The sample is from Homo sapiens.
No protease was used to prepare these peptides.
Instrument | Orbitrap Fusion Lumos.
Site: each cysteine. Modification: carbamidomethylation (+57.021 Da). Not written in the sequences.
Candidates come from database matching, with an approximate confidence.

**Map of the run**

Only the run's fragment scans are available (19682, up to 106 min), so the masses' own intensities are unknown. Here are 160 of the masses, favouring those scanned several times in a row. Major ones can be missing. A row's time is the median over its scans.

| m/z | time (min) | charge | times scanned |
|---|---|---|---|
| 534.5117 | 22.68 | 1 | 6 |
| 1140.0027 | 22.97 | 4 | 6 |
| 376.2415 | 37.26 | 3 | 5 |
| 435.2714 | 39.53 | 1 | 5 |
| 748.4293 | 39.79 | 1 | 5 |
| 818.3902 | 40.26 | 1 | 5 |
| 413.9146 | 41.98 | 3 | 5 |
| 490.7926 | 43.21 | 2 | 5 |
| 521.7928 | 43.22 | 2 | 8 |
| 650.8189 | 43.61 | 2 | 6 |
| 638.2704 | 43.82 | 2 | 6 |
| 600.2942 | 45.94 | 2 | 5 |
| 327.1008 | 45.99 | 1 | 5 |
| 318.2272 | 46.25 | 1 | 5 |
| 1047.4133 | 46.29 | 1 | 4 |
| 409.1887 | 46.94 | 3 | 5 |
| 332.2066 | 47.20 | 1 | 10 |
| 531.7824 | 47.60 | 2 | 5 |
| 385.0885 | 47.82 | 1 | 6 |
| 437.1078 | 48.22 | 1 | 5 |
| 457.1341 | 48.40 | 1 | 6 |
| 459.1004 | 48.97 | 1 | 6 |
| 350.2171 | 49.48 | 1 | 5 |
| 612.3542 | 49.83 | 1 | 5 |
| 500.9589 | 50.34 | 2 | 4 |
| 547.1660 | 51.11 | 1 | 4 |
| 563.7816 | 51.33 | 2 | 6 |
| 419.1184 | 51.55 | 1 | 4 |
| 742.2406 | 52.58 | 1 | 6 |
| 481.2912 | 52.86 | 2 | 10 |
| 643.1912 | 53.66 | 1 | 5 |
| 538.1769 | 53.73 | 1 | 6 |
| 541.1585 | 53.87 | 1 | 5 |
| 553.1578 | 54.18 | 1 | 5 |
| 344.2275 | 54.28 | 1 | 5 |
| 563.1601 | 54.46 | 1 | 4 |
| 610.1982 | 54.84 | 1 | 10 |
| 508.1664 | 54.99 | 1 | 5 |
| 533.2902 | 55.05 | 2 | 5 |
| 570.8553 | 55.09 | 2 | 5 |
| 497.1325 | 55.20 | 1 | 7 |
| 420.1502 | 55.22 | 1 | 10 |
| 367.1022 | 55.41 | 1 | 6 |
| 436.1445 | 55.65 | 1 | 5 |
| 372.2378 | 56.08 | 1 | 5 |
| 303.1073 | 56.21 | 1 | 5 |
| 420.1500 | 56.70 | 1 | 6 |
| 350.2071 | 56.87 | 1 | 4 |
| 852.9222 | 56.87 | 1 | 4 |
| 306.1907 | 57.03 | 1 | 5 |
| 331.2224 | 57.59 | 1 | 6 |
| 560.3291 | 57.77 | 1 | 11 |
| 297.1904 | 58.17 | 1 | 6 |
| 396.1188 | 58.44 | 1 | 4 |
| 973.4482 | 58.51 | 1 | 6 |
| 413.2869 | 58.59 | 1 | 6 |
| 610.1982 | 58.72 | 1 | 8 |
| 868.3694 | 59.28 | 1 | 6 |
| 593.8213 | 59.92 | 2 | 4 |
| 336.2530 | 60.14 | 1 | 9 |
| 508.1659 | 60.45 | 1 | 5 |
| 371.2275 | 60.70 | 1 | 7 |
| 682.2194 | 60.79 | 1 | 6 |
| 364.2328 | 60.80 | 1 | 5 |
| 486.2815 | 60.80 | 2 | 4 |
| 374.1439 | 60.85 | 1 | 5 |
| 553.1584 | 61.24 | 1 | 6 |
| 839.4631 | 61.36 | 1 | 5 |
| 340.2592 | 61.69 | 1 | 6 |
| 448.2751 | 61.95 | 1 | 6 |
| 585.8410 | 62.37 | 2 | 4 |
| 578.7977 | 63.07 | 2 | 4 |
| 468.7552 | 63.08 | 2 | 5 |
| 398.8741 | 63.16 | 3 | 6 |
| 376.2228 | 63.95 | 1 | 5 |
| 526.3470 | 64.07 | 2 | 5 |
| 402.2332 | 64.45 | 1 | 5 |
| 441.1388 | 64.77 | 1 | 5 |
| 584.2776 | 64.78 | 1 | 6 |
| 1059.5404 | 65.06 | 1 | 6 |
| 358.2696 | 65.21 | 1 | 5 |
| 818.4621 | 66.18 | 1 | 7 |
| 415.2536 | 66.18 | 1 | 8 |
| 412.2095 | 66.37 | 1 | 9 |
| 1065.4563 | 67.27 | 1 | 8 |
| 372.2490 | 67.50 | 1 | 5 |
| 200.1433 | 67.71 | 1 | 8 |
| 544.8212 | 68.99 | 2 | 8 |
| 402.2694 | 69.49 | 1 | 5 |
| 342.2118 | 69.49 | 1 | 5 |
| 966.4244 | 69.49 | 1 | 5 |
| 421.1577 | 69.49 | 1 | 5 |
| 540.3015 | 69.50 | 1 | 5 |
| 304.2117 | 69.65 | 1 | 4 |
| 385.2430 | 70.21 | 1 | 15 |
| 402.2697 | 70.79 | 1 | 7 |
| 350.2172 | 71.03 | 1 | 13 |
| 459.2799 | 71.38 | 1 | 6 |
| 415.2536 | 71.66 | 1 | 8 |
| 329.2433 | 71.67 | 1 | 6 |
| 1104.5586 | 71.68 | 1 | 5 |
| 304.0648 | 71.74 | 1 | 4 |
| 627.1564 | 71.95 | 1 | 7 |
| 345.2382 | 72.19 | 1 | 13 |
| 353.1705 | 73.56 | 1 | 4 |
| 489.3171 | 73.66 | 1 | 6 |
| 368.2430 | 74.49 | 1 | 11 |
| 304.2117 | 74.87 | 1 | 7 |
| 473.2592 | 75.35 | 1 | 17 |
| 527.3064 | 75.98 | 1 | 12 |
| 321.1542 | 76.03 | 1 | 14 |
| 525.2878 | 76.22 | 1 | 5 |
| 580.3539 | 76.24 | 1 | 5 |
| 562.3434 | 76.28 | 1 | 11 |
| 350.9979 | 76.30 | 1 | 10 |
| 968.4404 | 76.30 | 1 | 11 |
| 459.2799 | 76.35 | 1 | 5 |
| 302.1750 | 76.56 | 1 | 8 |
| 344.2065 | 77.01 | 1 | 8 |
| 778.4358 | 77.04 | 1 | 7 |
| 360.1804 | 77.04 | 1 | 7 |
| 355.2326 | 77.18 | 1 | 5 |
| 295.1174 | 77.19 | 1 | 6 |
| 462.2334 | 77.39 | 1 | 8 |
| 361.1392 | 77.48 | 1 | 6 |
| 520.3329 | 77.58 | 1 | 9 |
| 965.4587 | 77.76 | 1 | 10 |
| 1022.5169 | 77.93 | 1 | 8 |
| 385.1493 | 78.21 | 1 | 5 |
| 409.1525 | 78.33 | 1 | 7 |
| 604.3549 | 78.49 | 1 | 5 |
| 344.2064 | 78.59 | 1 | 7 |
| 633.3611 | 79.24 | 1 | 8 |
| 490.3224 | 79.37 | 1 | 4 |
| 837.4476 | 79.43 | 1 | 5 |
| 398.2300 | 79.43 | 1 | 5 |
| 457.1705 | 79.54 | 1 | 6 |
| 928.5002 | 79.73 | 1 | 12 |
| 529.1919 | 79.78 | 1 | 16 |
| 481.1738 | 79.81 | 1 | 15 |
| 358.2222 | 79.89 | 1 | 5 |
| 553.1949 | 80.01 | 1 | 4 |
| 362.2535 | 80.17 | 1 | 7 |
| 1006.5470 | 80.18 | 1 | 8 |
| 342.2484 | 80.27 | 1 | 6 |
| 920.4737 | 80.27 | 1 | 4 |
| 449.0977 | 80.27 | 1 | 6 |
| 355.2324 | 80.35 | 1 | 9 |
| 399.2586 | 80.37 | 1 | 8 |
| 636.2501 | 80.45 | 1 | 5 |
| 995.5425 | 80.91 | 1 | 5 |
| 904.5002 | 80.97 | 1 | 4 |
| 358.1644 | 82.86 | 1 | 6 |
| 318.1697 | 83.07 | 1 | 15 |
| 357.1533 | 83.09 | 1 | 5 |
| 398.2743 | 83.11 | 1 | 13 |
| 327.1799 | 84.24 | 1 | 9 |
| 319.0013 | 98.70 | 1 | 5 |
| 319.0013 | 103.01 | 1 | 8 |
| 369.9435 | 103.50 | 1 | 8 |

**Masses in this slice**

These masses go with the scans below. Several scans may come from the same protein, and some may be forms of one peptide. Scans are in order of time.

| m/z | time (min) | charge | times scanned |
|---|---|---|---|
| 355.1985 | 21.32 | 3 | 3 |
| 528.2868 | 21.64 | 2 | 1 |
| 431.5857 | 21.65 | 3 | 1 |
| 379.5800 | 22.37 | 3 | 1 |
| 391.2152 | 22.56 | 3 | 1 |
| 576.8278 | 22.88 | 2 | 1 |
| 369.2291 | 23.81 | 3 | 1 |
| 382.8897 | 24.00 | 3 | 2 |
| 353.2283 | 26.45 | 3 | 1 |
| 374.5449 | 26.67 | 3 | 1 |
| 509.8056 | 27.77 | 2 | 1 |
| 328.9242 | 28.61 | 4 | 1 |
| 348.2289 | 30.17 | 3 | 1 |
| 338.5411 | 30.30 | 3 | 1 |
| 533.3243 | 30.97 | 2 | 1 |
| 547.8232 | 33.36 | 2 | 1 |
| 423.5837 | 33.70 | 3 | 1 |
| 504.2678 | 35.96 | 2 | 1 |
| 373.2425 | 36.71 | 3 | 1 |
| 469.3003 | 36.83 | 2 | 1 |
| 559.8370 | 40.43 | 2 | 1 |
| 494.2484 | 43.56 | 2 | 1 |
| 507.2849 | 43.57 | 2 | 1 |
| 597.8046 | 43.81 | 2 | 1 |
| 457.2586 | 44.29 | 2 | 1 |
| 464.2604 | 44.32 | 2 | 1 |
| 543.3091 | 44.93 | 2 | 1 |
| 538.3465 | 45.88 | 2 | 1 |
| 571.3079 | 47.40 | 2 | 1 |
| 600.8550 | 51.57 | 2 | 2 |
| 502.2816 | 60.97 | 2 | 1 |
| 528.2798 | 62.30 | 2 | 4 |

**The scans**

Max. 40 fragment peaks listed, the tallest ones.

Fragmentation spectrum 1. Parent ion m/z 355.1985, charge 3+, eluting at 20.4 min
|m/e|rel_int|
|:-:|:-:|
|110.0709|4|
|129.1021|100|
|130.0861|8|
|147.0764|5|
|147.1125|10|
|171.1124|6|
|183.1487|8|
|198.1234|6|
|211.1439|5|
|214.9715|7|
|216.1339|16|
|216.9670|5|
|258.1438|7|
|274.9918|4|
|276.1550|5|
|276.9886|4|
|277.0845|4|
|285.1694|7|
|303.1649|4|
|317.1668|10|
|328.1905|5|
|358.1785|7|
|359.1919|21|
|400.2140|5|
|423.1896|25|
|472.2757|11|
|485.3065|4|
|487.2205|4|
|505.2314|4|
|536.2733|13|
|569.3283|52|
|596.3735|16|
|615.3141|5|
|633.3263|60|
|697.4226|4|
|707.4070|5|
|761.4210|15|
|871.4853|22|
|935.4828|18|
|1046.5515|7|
Rank 1: KSSKPIM(+15.99)EK
Confidence in the match: 0.99
Source protein: Transcription factor HES-1 (HES1, Q14469)
Peak assignments:
y_1-H2O	129.1021
y_1-NH3	130.0861
y_1	147.1125
b_2-H2O	198.1234
b_2	216.1339
y_2-H2O	258.1438
y_2	276.1550
y_5-CH4SO++	285.1694
b_3	303.1649
y_5++	317.1668
int(PIM(+15.99))	358.1785
y_3-CH4SO	359.1919
y_3	423.1896
y_4-CH4SO	472.2757
int(PIM(+15.99)E)	487.2205
y_4	536.2733
y_5-CH4SO	569.3283
y_5-H2O	615.3141
y_5	633.3263
y_6-CH4SO	697.4226
y_6	761.4210
y_8-CH4SO	871.4853
y_8	935.4828

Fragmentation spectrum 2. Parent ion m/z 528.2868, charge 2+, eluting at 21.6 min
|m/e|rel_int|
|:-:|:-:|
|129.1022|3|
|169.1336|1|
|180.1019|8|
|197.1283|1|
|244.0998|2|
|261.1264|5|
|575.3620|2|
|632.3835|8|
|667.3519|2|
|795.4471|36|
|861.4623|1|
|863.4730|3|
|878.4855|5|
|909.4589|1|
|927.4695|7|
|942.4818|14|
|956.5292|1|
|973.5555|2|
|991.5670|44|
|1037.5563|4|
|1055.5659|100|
Rank 1: LM(+15.99)YGGSKRK
Confidence in the match: 0.99
Source protein: Src-like-adapter (SLA, Q13239)
Peak assignments:
y_1-H2O	129.1022
b_2-CH4SO	197.1283
b_2	261.1264
y_5	575.3620
y_6	632.3835
y_7	795.4471
y_8-CH4SO	878.4855
b_8	909.4589
y_8	942.4818
p	1055.5659

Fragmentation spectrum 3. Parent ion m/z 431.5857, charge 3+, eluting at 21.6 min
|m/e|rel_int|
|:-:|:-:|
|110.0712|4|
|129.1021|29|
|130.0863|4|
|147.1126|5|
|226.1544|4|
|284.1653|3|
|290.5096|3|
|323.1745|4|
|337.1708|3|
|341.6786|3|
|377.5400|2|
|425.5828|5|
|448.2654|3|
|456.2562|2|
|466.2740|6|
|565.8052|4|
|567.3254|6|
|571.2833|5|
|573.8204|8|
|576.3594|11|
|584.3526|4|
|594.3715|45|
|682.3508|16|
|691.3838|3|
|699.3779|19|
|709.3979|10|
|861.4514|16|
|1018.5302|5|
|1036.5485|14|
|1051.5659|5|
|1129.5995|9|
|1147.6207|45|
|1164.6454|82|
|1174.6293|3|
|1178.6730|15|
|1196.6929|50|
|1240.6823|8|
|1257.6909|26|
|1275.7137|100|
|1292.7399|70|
Rank 1: KLRADDYRKK
Confidence in the match: 0.99
Source protein: Probable U3 small nucleolar RNA-associated protein 11 (UTP11, Q9Y3A2)
Peak assignments:
y_1-H2O	129.1021
y_1-NH3	130.0863
y_1	147.1126
b_5-NH3++	284.1653
b_6-NH3++	341.6786
p-H2O+++	425.5828
int(YRK)	448.2654
int(LRAD)	456.2562
b_5-NH3	567.3254
b_9++	573.8204
y_4-H2O	576.3594
b_5	584.3526
y_4	594.3715
b_6-NH3	682.3508
y_5-H2O	691.3838
b_6	699.3779
y_5	709.3979
y_8	1051.5659
b_9-NH3	1129.5995
y_9-NH3	1147.6207
y_9	1164.6454
p	1292.7399

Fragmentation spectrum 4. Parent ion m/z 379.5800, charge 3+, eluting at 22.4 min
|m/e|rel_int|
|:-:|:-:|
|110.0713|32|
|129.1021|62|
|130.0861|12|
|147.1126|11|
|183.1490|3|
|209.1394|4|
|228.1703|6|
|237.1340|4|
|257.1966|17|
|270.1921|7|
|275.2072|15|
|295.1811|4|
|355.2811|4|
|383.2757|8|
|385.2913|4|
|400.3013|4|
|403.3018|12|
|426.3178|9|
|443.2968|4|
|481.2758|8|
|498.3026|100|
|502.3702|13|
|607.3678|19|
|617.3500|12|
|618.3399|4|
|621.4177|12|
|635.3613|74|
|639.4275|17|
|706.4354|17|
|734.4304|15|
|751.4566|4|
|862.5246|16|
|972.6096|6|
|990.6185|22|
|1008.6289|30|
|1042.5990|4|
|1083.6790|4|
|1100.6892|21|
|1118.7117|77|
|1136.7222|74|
Rank 1: RLIDHVKKK
Confidence in the match: 0.99
Source protein: ATP-dependent RNA helicase DDX42 (DDX42, Q86XP3)
Peak assignments:
Imm-H	110.0713
y_1-H2O	129.1021
y_1-NH3	130.0861
y_1	147.1126
int(HV-CO)	209.1394
int(VK)	228.1703
int(HV)	237.1340
y_2-H2O	257.1966
b_2	270.1921
y_2	275.2072
a_3	355.2811
b_3	383.2757
y_3-H2O	385.2913
y_3	403.3018
b_4-NH3	481.2758
b_4	498.3026
y_4	502.3702
a_5	607.3678
b_5-H2O	617.3500
b_5-NH3	618.3399
b_5	635.3613
y_5	639.4275
a_6	706.4354
b_6	734.4304
b_7	862.5246
b_8-H2O	972.6096
b_8	990.6185
p	1136.7222

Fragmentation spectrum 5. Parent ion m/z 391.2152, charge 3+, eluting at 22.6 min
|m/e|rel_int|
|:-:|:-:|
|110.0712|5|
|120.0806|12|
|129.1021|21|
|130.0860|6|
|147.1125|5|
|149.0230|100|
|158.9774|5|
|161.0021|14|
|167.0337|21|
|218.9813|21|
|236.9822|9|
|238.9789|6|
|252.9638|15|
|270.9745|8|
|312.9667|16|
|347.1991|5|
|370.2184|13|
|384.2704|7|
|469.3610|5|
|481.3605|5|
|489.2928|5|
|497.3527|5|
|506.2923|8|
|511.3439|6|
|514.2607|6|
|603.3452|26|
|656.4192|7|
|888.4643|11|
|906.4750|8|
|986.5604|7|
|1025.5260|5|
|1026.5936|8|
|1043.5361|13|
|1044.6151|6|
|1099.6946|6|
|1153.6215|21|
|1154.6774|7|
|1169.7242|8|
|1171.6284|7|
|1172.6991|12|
Rank 1: RVEEAFRHK
Confidence in the match: 0.70
Source protein: ATPase family AAA domain-containing protein 2B (ATAD2B, Q9ULI0), if the peptide is right
Peak assignments:
Imm-H	110.0712
b_2-NH3++	120.0806
y_1-H2O	129.1021
y_1-NH3	130.0860
y_1	147.1125
b_4	514.2607
b_7	888.4643
b_8	1025.5260
p	1171.6284

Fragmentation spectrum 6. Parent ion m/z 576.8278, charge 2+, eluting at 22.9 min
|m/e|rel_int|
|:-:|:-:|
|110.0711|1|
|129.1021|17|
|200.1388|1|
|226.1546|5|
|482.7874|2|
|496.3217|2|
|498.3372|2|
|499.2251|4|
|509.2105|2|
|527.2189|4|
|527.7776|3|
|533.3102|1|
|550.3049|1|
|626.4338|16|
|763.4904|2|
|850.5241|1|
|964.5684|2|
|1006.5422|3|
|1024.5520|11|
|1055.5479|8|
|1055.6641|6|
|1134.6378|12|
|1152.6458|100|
Rank 1: STNSHPILRK
Confidence in the match: 0.99
Source protein: F-box only protein 11 (FBXO11, Q86XK2)
Peak assignments:
Imm-H	110.0711
y_1-H2O	129.1021
y_8++	482.7874
a_5	499.2251
b_5-H2O	509.2105
b_5	527.2189
y_9++	533.3102
y_5	626.4338
y_6	763.4904
y_7	850.5241
y_8	964.5684
b_9	1006.5422
p	1152.6458

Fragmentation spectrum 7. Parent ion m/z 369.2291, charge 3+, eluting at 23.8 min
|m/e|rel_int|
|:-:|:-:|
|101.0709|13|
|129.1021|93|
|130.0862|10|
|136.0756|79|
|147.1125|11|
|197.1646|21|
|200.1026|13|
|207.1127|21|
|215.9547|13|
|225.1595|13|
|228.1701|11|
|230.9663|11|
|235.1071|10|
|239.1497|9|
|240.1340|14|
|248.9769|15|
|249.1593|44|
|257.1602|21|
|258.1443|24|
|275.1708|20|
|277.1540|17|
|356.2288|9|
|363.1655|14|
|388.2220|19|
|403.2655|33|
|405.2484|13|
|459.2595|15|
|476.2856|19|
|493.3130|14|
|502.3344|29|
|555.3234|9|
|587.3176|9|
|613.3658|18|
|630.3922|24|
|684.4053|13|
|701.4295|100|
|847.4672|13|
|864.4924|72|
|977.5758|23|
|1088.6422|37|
Rank 1: KLYAQVKQK
Confidence in the match: 0.99
Source protein: E3 ubiquitin-protein ligase ARIH1 (ARIH1, Q9Y4X5)
Peak assignments:
Imm-Q	101.0709
y_1-H2O	129.1021
y_1-NH3	130.0862
Imm-Y	136.0756
y_1	147.1125
int(AQ)	200.1026
int(YA-CO)	207.1127
b_2-NH3	225.1595
int(VK)	228.1701
int(YA)	235.1071
int(LY-CO)	249.1593
y_2-H2O	257.1602
y_2-NH3	258.1443
y_2	275.1708
int(LY)	277.1540
int(QVK)	356.2288
int(YAQ)	363.1655
b_3-NH3	388.2220
y_3	403.2655
b_3	405.2484
b_4-NH3	459.2595
b_4	476.2856
y_4	502.3344
b_5-NH3	587.3176
y_5-NH3	613.3658
y_5	630.3922
y_6-NH3	684.4053
y_6	701.4295
y_7-NH3	847.4672
y_7	864.4924
y_8	977.5758

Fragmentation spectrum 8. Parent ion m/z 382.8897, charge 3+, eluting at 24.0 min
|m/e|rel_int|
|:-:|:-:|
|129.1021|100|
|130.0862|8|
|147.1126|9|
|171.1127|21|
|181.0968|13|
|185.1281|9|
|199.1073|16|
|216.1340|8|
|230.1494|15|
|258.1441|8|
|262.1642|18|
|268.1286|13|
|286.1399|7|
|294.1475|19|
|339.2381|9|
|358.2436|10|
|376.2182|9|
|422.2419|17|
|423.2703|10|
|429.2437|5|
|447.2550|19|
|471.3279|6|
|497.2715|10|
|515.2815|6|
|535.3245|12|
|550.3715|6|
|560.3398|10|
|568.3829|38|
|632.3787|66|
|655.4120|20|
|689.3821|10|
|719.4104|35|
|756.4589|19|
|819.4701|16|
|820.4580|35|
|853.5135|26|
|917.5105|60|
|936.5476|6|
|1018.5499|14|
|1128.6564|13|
Rank 1: KTPTSPLKM(+15.99)K
Confidence in the match: 0.99
Source protein: SWI/SNF-related matrix-associated actin-dependent regulator of chromatin subfamily A member 5 (SMARCA5, O60264)
Peak assignments:
y_1-H2O	129.1021
y_1-NH3	130.0862
y_1	147.1126
int(TP-CO)	171.1127
int(TP-H2O)	181.0968
int(TP)	199.1073
b_2	230.1494
b_5++	258.1441
int(PTS-H2O)	268.1286
int(PTS)	286.1399
y_2	294.1475
int(PLK)	339.2381
y_3-CH4SO	358.2436
y_3	422.2419
y_4-CH4SO	471.3279
b_5-H2O	497.2715
b_5	515.2815
y_4	535.3245
y_5-CH4SO	568.3829
y_5	632.3787
y_6-CH4SO	655.4120
y_6	719.4104
y_7-CH4SO	756.4589
y_7	820.4580
b_8	853.5135
y_8	917.5105
b_9-CH4SO	936.5476
y_9	1018.5499

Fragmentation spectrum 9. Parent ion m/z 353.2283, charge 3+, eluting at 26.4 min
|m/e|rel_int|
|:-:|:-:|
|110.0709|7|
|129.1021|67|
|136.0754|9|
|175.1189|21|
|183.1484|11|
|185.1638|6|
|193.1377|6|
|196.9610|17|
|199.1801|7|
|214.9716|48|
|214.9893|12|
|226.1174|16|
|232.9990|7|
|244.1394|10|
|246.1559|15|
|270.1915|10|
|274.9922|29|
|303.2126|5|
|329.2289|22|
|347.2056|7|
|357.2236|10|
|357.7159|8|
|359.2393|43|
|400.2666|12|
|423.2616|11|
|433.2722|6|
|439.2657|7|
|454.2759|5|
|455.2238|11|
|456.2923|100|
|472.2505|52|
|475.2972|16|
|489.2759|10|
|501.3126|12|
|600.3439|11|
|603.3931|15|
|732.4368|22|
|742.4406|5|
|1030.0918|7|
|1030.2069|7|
Rank 1: VLLEKATRK
Confidence in the match: 0.99
Source protein: Calcyclin-binding protein (CACYBP, Q9HB71)
Peak assignments:
y_1-H2O	129.1021
a_2	185.1638
y_2	303.2126
y_6-H2O++	357.7159
y_7++	423.2616
b_8++	456.2923
y_4	475.2972
y_5	603.3931
y_6	732.4368

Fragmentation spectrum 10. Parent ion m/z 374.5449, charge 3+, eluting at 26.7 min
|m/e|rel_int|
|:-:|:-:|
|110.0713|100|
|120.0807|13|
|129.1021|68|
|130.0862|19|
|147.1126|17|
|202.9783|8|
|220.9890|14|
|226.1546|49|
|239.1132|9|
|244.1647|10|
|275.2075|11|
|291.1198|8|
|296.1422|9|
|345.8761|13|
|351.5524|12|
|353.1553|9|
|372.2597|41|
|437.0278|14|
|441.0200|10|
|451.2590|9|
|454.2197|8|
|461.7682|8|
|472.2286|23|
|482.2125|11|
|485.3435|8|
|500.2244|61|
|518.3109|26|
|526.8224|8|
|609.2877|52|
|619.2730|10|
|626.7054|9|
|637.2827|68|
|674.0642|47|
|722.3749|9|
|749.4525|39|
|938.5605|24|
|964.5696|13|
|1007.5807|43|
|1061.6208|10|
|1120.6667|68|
Rank 1: HTNFHIPKK
Confidence in the match: 0.99
Source protein: Tyrosine-protein kinase BAZ1B (BAZ1B, Q9UIG0)
Peak assignments:
Imm-H	110.0713
Imm-F	120.0807
y_1-H2O	129.1021
y_1-NH3	130.0862
y_1	147.1126
b_2	239.1132
y_2	275.2075
b_3	353.1553
y_3	372.2597
a_4	472.2286
b_4-H2O	482.2125
y_4	485.3435
b_4	500.2244
a_5	609.2877
b_5-H2O	619.2730
b_5	637.2827

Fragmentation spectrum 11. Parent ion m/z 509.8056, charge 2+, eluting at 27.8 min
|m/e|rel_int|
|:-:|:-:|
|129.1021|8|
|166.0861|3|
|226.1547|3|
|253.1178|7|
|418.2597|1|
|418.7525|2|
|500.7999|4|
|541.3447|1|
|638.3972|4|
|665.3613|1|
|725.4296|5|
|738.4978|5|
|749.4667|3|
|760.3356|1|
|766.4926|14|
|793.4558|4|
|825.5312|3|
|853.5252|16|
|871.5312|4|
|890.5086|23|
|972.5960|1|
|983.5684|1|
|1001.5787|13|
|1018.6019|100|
Rank 1: KPKKGGGISF
Confidence in the match: 0.99
Source protein: Developmentally-regulated GTP-binding protein 2 (DRG2, P55039)
Peak assignments:
y_1	166.0861
b_2	226.1547
y_2	253.1178
b_9-H2O++	418.2597
b_9-NH3++	418.7525
p-H2O++	500.7999
y_7	665.3613
a_8	738.4978
b_8-NH3	749.4667
b_8	766.4926
y_8	793.4558
a_9	825.5312
b_9	853.5252
y_9	890.5086
p	1018.6019

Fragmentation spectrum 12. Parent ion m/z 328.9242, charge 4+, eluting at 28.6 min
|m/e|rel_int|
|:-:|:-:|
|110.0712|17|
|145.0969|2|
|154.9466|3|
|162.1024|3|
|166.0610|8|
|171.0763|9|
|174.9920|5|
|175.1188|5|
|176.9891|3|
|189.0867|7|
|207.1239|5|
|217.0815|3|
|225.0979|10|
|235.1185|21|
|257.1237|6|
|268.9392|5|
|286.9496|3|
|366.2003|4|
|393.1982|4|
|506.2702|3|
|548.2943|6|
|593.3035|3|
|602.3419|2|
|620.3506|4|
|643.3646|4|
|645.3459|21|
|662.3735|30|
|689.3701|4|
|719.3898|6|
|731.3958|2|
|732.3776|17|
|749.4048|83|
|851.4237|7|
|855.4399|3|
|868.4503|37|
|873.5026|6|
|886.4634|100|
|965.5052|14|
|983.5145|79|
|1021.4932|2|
Rank 1: ITDPHSPSRFR
Confidence in the match: 0.99
Source protein: Endothelin-converting enzyme 1 (ECE1, P42892)
Peak assignments:
Imm-H	110.0712
y_1	175.1188
int(TD-CO)	189.0867
int(PH-CO)	207.1239
int(TD)	217.0815
int(HS)	225.0979
int(PH)	235.1185
y_6-H2O++	366.2003
y_4-NH3	548.2943
y_5-NH3	645.3459
y_5	662.3735
y_6-H2O	731.3958
y_6-NH3	732.3776
y_6	749.4048
y_7-H2O	868.4503
y_7	886.4634
y_8-H2O	965.5052
y_8	983.5145

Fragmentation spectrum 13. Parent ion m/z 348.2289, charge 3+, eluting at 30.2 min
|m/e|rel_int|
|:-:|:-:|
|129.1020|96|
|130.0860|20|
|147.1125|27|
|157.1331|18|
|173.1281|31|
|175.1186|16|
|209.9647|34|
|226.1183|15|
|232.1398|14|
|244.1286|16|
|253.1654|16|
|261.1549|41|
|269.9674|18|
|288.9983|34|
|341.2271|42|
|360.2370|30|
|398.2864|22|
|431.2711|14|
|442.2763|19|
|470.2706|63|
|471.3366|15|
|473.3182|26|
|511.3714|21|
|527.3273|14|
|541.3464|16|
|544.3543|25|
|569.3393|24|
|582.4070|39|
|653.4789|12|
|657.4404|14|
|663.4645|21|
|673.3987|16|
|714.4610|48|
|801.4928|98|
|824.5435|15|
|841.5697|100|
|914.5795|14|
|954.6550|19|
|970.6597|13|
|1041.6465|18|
Rank 1: KLSGLLRQK
Confidence in the match: 0.99
Source protein: Transmembrane and coiled-coil domain-containing protein 3 (TMCO3, Q6UWJ1)
Peak assignments:
y_1-H2O	129.1020
y_1-NH3	130.0860
y_1	147.1125
y_3	431.2711
y_4-NH3	527.3273
y_4	544.3543
y_5	657.4404
y_6	714.4610
y_7	801.4928
y_8	914.5795

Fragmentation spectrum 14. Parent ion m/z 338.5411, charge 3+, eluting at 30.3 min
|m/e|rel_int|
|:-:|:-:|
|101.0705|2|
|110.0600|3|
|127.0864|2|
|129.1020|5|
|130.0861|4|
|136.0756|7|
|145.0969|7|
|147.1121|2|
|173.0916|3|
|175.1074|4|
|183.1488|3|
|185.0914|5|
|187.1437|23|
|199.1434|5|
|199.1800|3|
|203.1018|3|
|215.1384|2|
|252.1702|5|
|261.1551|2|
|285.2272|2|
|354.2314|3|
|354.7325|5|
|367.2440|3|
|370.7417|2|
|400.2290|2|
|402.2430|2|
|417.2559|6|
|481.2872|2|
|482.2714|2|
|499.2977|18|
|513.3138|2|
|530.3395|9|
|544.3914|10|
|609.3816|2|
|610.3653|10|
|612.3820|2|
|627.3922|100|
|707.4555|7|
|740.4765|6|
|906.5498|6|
Rank 1: ATTLPIRNK
Confidence in the match: 0.99
Source protein: Ankyrin repeat domain-containing protein 17 (ANKRD17, O75179)
Peak assignments:
y_1-H2O	129.1020
y_1-NH3	130.0861
a_2	145.0969
y_1	147.1121
b_2	173.0916
int(TT-CO)	175.1074
int(TT-H2O)	185.0914
int(TL-CO)	187.1437
int(TT)	203.1018
int(TL)	215.1384
y_2	261.1551
int(PIR)	367.2440
y_6++	370.7417
y_3-NH3	400.2290
y_3	417.2559
int(PIRN)	481.2872
y_4-NH3	513.3138
y_4	530.3395
y_5-NH3	610.3653
y_5	627.3922
y_6	740.4765

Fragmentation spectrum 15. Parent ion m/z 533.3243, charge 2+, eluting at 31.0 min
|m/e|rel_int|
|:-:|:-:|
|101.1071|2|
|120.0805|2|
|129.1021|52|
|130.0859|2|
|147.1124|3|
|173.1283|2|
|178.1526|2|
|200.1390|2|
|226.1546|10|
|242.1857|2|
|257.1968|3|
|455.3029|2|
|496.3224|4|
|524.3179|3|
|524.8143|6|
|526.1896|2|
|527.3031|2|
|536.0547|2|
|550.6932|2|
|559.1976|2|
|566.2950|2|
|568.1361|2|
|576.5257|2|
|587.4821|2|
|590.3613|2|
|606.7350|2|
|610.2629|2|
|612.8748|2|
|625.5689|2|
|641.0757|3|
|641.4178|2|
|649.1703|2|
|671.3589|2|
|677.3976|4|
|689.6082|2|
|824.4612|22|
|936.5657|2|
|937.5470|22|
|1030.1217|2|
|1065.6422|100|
Rank 1: KLFSSLRSK
Confidence in the match: 0.98
Source protein: ATP-binding cassette sub-family C member 4 (ABCC4, O15439)
Peak assignments:
a_1	101.1071
Imm-F	120.0805
y_1-H2O	129.1021
y_1-NH3	130.0859
y_1	147.1124
b_2	242.1857
p-H2O++	524.3179
p-NH3++	524.8143
y_5	590.3613
y_6	677.3976
y_7	824.4612
y_8	937.5470
p	1065.6422

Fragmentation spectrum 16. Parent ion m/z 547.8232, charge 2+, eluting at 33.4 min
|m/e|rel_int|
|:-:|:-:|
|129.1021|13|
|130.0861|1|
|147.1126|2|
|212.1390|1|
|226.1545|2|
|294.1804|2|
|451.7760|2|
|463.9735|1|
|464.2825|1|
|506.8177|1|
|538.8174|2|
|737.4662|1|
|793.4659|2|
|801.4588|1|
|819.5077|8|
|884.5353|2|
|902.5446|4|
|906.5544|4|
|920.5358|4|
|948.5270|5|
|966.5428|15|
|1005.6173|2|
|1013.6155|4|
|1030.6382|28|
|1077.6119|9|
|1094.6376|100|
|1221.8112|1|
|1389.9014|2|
Rank 1: KM(+15.99)GGIKGLFK
Confidence in the match: 0.99
Source protein: Signal recognition particle subunit SRP54 (SRP54, P61011)
Peak assignments:
y_1-H2O	129.1021
y_1-NH3	130.0861
y_1	147.1126
b_2-CH4SO	212.1390
y_2	294.1804
y_4	464.2825
p-H2O++	538.8174
b_8-CH4SO	737.4662
b_8	801.4588
y_8	819.5077
b_9-CH4SO	884.5353
y_9-CH4SO	902.5446
a_9	920.5358
b_9	948.5270
y_9	966.5428
p	1094.6376

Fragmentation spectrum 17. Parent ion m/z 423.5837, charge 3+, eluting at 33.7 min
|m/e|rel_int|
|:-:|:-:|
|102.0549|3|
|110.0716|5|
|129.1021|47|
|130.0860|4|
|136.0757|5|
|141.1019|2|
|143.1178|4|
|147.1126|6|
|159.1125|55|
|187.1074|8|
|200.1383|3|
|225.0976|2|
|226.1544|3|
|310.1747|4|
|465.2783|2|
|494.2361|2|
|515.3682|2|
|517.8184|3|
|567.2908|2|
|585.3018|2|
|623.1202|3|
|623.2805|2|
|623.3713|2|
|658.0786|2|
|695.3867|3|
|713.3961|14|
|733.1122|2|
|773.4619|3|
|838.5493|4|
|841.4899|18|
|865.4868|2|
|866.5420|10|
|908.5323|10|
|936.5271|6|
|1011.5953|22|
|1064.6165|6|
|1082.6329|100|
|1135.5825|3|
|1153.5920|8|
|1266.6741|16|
Rank 1: SVAGLKKQFYK
Confidence in the match: 0.99
Source protein: Endophilin-A2 (SH3GL1, Q99961)
Peak assignments:
y_1-H2O	129.1021
y_1-NH3	130.0860
Imm-Y	136.0757
y_1	147.1126
a_2	159.1125
b_2	187.1074
y_2	310.1747
y_4-H2O	567.2908
y_4	585.3018
y_5	713.3961
y_6	841.4899
y_8	1011.5953
y_9	1082.6329

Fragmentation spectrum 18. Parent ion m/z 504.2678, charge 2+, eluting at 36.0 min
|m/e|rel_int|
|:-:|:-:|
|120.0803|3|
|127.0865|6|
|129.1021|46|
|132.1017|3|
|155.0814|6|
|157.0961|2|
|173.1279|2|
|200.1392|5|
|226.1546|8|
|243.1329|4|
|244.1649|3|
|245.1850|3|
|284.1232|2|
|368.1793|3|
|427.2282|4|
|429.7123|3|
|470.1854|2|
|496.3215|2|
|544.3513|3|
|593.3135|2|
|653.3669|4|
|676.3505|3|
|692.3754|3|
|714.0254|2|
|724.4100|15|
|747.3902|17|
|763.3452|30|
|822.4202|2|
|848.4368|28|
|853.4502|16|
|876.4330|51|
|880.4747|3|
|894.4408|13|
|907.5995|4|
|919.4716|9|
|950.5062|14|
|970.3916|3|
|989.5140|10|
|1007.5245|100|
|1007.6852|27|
Rank 1: GPEADRHLL
Confidence in the match: 0.99
Source protein: CCR4-NOT transcription complex subunit 1 (CNOT1, A5YKK6)
Peak assignments:
a_2	127.0865
y_1	132.1017
b_2	155.0814
y_2	245.1850
b_3	284.1232
y_7++	427.2282
b_8-H2O++	429.7123
b_5	470.1854
y_5	653.3669
y_6	724.4100
b_7	763.3452
a_8	848.4368
y_7	853.4502
b_8	876.4330
y_8	950.5062
p	1007.5245

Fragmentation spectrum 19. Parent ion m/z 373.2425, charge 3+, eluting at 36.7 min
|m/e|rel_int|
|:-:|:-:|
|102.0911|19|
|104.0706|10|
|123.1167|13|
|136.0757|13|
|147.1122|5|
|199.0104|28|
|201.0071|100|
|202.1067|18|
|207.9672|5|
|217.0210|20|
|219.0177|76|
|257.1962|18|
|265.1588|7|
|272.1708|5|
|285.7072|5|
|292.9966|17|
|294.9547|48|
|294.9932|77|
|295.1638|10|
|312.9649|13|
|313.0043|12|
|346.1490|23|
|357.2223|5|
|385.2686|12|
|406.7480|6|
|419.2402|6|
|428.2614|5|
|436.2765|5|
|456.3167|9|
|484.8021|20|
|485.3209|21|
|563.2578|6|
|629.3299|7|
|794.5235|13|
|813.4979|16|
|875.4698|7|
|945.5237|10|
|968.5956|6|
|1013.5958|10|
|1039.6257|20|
Rank 1: RLSKILM(+15.99)IK
Confidence in the match: 0.90
Source protein: Protein lin-9 homolog (LIN9, Q5TKA1)
Peak assignments:
y_1	147.1122
b_3	357.2223
y_4-CH4SO	456.3167
b_4	485.3209
b_7-CH4SO	794.5235

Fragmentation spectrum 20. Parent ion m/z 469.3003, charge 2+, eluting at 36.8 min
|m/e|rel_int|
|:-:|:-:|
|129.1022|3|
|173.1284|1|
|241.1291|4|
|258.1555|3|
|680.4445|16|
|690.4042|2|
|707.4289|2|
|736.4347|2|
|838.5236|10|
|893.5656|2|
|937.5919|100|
Rank 1: TRPPVRLV
Confidence in the match: 0.90
Source protein: Zinc finger protein 710 (ZNF710, Q8N1W2)
Peak assignments:
b_2-NH3	241.1291
b_2	258.1555
y_6	680.4445
b_6-NH3	690.4042
b_6	707.4289
p	937.5919

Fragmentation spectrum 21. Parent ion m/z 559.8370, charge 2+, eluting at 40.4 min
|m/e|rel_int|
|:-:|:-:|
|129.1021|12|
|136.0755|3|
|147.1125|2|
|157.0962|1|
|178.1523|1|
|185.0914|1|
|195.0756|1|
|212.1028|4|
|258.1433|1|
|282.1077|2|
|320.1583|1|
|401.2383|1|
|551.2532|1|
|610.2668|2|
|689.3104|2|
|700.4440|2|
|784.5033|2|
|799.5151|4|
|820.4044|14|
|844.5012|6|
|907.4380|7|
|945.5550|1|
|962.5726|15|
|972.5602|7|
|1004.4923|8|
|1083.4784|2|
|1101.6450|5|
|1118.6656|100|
Rank 1: GVYVRVGLQK
Confidence in the match: 0.99
Source protein: Diacylglycerol kinase theta (DGKQ, P52824)
Peak assignments:
a_2	129.1021
Imm-Y	136.0755
y_1	147.1125
b_2	157.0962
y_2-NH3	258.1433
b_3	320.1583
y_6	700.4440
y_7	799.5151
b_8	844.5012
y_8-NH3	945.5550
y_8	962.5726
b_9	972.5602
p	1118.6656

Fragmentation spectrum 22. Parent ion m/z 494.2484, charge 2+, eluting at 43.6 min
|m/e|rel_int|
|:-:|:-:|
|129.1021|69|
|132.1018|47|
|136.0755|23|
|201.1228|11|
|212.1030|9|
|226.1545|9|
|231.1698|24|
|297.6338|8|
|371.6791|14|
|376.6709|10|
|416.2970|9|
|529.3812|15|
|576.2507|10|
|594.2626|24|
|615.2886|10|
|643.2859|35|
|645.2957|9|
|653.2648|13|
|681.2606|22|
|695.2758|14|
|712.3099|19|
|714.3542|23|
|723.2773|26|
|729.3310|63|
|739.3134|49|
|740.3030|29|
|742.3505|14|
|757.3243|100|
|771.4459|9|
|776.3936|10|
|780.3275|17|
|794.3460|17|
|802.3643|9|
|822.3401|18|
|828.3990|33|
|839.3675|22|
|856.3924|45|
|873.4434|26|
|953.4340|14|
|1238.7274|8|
Rank 1: NPASHSYVL
Confidence in the match: 0.99
Source protein: Bifunctional methylenetetrahydrofolate dehydrogenase/cyclohydrolase, mitochondrial (MTHFD2, P13995)
Peak assignments:
y_1	132.1018
Imm-Y	136.0755
b_2	212.1030
y_2	231.1698
b_6++	297.6338
b_6-H2O	576.2507
b_6	594.2626
int(PASHSY)	643.2859
a_7	729.3310
b_7-H2O	739.3134
b_7-NH3	740.3030
b_7	757.3243
y_7	776.3936
a_8	828.3990
b_8-NH3	839.3675
b_8	856.3924
y_8	873.4434

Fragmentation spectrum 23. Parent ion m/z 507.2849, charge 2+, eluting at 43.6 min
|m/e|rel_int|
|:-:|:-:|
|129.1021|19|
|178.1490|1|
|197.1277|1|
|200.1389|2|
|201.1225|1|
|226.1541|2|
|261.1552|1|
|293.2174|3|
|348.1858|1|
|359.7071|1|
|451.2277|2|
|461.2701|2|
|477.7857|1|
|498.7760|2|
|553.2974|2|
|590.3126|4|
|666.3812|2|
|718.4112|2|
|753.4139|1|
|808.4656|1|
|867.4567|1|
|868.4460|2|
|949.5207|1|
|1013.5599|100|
Rank 1: (-17.03)-QLAKELSNK
Confidence in the match: 0.90
Source protein: B-cell receptor-associated protein 29 (BCAP29, Q9UHQ4)
Peak assignments:
y_1-H2O	129.1021
a_2	197.1277
y_2	261.1552
y_3	348.1858
y_6++	359.7071
y_4	461.2701
p-NH3++	498.7760
b_5	553.2974
y_5	590.3126
b_6	666.3812
y_6	718.4112
b_7	753.4139
b_8	867.4567
p	1013.5599

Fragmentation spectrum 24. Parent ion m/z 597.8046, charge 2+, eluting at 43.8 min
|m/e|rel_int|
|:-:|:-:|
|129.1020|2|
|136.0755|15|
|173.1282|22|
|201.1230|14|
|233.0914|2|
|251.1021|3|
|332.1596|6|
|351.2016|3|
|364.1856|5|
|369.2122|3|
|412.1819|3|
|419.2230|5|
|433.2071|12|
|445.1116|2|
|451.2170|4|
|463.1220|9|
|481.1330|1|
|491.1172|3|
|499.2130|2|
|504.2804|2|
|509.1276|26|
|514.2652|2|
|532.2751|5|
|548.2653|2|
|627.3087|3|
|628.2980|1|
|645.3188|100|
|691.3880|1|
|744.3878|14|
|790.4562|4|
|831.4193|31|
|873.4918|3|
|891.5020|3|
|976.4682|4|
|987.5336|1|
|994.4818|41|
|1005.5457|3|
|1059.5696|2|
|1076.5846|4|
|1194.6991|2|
Rank 1: SLYSVPEGQSK
Confidence in the match: 0.99
Source protein: MICOS complex subunit MIC26 (APOO, Q9BUR5)
Peak assignments:
y_1-H2O	129.1020
Imm-Y	136.0755
a_2	173.1282
b_2	201.1230
int(YS-H2O)	233.0914
int(YS)	251.1021
b_3	364.1856
int(PEGQ)	412.1819
y_4	419.2230
b_4-H2O	433.2071
b_4	451.2170
int(PEGQS)	499.2130
b_5-H2O	532.2751
y_5	548.2653
y_6-H2O	627.3087
y_6-NH3	628.2980
y_6	645.3188
y_7	744.3878
y_8	831.4193
y_9-H2O	976.4682
y_9	994.4818

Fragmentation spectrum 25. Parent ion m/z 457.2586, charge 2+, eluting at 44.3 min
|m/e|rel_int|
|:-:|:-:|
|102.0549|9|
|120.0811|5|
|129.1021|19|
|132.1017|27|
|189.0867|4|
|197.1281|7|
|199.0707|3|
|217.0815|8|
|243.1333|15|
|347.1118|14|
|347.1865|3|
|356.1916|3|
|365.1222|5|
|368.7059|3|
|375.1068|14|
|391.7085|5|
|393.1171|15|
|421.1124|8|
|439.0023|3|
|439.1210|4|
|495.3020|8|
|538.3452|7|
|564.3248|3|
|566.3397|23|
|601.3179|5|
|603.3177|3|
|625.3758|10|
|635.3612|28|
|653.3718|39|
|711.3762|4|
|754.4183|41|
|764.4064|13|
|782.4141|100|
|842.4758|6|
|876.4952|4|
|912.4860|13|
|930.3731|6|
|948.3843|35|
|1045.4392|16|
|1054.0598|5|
Rank 1: APRLGASEI
Confidence in the match: 0.99
Source protein: Low-density lipoprotein receptor class A domain-containing protein 4 (LDLRAD4, O15165)
Peak assignments:
Imm-E	102.0549
y_1	132.1017
int(SE-CO)	189.0867
int(SE-H2O)	199.0707
int(SE)	217.0815
y_2-H2O	243.1333
b_8++	391.7085
b_5	495.3020
a_6	538.3452
b_6	566.3397
a_7	625.3758
b_7-H2O	635.3612
b_7	653.3718
a_8	754.4183
b_8-H2O	764.4064
b_8	782.4141
y_8	842.4758

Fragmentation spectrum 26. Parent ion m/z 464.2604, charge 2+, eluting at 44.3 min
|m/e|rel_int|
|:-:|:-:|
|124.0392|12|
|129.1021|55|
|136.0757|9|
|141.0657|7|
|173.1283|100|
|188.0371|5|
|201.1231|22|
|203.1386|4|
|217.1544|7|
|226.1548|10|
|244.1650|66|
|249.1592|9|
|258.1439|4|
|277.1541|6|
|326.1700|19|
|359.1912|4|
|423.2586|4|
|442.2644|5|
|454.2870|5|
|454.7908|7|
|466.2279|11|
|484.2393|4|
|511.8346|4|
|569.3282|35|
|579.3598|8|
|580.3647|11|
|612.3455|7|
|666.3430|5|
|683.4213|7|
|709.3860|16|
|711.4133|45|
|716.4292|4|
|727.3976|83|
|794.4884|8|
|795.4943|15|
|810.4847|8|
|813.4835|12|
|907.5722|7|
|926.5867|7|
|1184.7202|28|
Rank 1: SIGTPLDPK
Confidence in the match: 0.99
Source protein: WD repeat-containing protein 35 (WDR35, Q9P2L0)
Peak assignments:
y_1-H2O	129.1021
a_2	173.1283
b_2	201.1231
y_2-H2O	226.1548
y_2	244.1650
b_3	258.1439
int(PLD)	326.1700
b_4	359.1912
b_6	569.3282
b_7-H2O	666.3430
y_7-H2O	709.3860
y_7	727.3976

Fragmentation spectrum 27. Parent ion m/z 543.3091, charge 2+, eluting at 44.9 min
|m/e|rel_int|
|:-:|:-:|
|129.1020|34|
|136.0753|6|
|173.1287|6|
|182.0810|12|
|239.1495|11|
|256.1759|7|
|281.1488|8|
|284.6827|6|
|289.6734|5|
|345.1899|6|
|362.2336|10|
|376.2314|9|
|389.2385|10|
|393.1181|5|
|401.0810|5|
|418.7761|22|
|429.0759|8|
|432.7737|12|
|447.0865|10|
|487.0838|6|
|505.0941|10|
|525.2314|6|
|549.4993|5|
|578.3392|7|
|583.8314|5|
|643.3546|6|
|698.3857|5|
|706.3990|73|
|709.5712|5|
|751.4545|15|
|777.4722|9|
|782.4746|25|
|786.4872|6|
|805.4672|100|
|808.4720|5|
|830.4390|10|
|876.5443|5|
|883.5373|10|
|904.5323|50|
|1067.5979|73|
Rank 1: VRPPQQVVY
Confidence in the match: 0.99
Source protein: PR domain zinc finger protein 10 (PRDM10, Q9NQV6)
Peak assignments:
Imm-Y	136.0753
y_1	182.0810
b_2-NH3	239.1495
b_2	256.1759
y_2	281.1488
b_5++	289.6734
b_6-NH3++	345.1899
b_5	578.3392
b_6	706.3990
a_7	777.4722
b_7	805.4672
y_7	830.4390
a_8	876.5443
b_8	904.5323

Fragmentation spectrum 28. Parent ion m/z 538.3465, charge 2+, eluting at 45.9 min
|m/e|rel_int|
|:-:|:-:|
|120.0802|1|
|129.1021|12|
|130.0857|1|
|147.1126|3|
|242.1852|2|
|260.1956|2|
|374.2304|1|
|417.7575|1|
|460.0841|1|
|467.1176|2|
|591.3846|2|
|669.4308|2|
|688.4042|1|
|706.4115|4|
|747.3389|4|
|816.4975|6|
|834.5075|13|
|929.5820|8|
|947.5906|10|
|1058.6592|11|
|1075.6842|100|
Rank 1: KLKDLAFLK
Confidence in the match: 0.99
Source protein: SLC35A4 upstream open reading frame protein (SLC35A4, L0R6Q1)
Peak assignments:
Imm-F	120.0802
y_1-H2O	129.1021
y_1-NH3	130.0857
y_1	147.1126
b_2	242.1852
y_2	260.1956
y_7++	417.7575
y_5	591.3846
b_6	669.4308
y_6-H2O	688.4042
y_6	706.4115
b_7	816.4975
y_7	834.5075
b_8	929.5820
y_8	947.5906
p	1075.6842

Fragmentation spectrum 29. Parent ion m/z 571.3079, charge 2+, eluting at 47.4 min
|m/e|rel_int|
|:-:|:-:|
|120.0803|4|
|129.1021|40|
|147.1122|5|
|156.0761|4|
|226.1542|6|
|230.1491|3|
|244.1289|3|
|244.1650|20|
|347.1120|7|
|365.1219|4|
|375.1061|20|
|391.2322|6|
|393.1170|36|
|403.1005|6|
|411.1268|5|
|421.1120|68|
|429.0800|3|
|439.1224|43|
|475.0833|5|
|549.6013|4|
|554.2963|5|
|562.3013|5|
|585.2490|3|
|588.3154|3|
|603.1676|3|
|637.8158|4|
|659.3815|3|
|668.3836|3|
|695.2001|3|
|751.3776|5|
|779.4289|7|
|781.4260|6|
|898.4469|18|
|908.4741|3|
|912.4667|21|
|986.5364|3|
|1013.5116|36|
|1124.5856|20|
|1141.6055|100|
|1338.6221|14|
Rank 1: KTMNIYFPK
Confidence in the match: 0.99
Source protein: Phospholipase A-2-activating protein (PLAA, Q9Y263)
Peak assignments:
Imm-F	120.0803
y_1-H2O	129.1021
y_1	147.1122
y_2-H2O	226.1542
b_2	230.1491
y_2	244.1650
y_3	391.2322
y_4	554.2963
p-H2O++	562.3013
b_5	588.3154
b_6	751.3776
y_6	781.4260
b_7	898.4469
y_7	912.4667
y_8	1013.5116
p	1141.6055

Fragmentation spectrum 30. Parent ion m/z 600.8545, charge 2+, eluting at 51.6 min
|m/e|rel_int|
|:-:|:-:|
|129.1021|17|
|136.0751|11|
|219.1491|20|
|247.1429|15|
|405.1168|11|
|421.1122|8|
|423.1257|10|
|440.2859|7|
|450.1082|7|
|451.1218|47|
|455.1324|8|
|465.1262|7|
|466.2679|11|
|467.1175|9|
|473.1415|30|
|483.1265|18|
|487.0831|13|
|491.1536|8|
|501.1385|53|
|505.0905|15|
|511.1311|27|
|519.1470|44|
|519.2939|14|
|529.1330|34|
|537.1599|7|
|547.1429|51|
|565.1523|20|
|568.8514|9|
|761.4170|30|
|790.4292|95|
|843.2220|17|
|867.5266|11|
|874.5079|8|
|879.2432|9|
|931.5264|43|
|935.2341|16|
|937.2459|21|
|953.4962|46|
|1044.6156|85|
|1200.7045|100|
Rank 1: GVIGLLEPM(+15.99)KK
Confidence in the match: 0.99
Source protein: Regulator of chromosome condensation (RCC1, P18754)
Peak assignments:
a_2	129.1021
b_5	440.2859
y_8++	466.2679
y_4	519.2939
p-CH4SO++	568.8514
y_6	761.4170
y_8-CH4SO	867.5266
y_7	874.5079
y_8	931.5264
y_9	1044.6156
p	1200.7045

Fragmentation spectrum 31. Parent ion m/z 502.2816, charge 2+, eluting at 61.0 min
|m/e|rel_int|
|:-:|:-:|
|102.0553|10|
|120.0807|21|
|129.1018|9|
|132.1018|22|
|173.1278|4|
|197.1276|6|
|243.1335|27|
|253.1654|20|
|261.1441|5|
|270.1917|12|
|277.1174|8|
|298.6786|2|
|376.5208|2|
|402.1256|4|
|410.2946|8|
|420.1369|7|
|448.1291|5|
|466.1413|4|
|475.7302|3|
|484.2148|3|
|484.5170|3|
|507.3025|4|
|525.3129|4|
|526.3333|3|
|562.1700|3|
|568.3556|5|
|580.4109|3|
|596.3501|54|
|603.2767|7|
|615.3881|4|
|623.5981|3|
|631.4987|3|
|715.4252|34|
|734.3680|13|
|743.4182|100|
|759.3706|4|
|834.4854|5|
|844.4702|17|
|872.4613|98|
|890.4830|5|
Rank 1: no confident match

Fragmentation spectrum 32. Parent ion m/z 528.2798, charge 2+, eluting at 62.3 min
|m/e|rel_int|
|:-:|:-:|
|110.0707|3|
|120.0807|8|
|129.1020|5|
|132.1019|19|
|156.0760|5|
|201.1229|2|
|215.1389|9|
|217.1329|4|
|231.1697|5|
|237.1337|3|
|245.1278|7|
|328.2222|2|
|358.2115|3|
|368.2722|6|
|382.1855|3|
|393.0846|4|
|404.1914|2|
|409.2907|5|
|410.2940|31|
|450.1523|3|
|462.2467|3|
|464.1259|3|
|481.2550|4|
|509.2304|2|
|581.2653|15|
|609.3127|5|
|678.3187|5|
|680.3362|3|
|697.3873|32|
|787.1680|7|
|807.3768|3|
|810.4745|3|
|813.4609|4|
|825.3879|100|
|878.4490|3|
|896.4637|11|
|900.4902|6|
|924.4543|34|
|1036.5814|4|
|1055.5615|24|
Rank 1: FPHVQTDVL
Confidence in the match: 0.99
Source protein: AP-4 complex subunit beta-1 (AP4B1, Q9Y6B7)
Peak assignments:
Imm-H	110.0707
Imm-F	120.0807
y_1	132.1019
a_2	217.1329
y_2	231.1697
int(HV)	237.1337
b_2	245.1278
b_3	382.1855
b_7-H2O++	404.1914
int(PHVQ)	462.2467
b_4	481.2550
b_5	609.3127
int(PHVQTD)	678.3187
b_7-H2O	807.3768
b_7	825.3879
a_8	896.4637
b_8	924.4543

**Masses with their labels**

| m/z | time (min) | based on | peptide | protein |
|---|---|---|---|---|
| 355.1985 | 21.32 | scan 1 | KSSKPIM(+15.99)EK | HES1 |
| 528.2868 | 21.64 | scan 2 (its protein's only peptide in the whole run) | LM(+15.99)YGGSKRK | SLA (rests on one peptide) |
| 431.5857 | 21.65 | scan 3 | KLRADDYRKK | UTP11 |
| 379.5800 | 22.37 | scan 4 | RLIDHVKKK | DDX42 |
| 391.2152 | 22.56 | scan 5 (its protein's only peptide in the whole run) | RVEEAFRHK (uncertain) | ATAD2B, if the peptide is right (rests on one peptide) |
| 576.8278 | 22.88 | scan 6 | STNSHPILRK | FBXO11 |
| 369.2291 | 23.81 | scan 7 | KLYAQVKQK | ARIH1 |
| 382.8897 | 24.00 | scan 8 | KTPTSPLKM(+15.99)K | SMARCA5 |
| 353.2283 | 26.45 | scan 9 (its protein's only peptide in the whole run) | VLLEKATRK | CACYBP (rests on one peptide) |
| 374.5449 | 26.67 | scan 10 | HTNFHIPKK | BAZ1B |
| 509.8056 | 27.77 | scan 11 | KPKKGGGISF | DRG2 |
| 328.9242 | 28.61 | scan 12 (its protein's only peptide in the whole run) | ITDPHSPSRFR | ECE1 (rests on one peptide) |
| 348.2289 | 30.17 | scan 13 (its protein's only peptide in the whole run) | KLSGLLRQK | TMCO3 (rests on one peptide) |
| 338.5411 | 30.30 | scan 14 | ATTLPIRNK | ANKRD17 |
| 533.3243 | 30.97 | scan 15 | KLFSSLRSK | ABCC4 |
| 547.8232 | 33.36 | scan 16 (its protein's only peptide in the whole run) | KM(+15.99)GGIKGLFK | SRP54 (rests on one peptide) |
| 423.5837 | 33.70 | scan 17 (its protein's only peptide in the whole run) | SVAGLKKQFYK | SH3GL1 (rests on one peptide) |
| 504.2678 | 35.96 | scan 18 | GPEADRHLL | CNOT1 |
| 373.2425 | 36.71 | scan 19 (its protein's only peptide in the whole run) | RLSKILM(+15.99)IK | LIN9 (rests on one peptide) |
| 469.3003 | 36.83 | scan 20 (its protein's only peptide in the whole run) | TRPPVRLV | ZNF710 (rests on one peptide) |
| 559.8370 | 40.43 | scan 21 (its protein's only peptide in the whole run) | GVYVRVGLQK | DGKQ (rests on one peptide) |
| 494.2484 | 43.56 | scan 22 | NPASHSYVL | MTHFD2 |
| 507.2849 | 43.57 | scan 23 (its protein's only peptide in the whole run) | (-17.03)-QLAKELSNK | BCAP29 (rests on one peptide) |
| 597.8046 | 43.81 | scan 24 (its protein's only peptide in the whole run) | SLYSVPEGQSK | APOO (rests on one peptide) |
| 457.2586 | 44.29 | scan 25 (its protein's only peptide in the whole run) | APRLGASEI | LDLRAD4 (rests on one peptide) |
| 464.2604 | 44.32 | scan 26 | SIGTPLDPK | WDR35 |
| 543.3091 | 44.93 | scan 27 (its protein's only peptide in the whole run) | VRPPQQVVY | PRDM10 (rests on one peptide) |
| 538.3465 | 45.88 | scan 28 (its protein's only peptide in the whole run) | KLKDLAFLK | SLC35A4 (rests on one peptide) |
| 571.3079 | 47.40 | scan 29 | KTMNIYFPK | PLAA |
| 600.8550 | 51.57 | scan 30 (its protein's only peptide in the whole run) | GVIGLLEPM(+15.99)KK | RCC1 (rests on one peptide) |
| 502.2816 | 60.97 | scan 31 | unknown | - |
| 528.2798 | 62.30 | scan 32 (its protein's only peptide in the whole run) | FPHVQTDVL | AP4B1 (rests on one peptide) |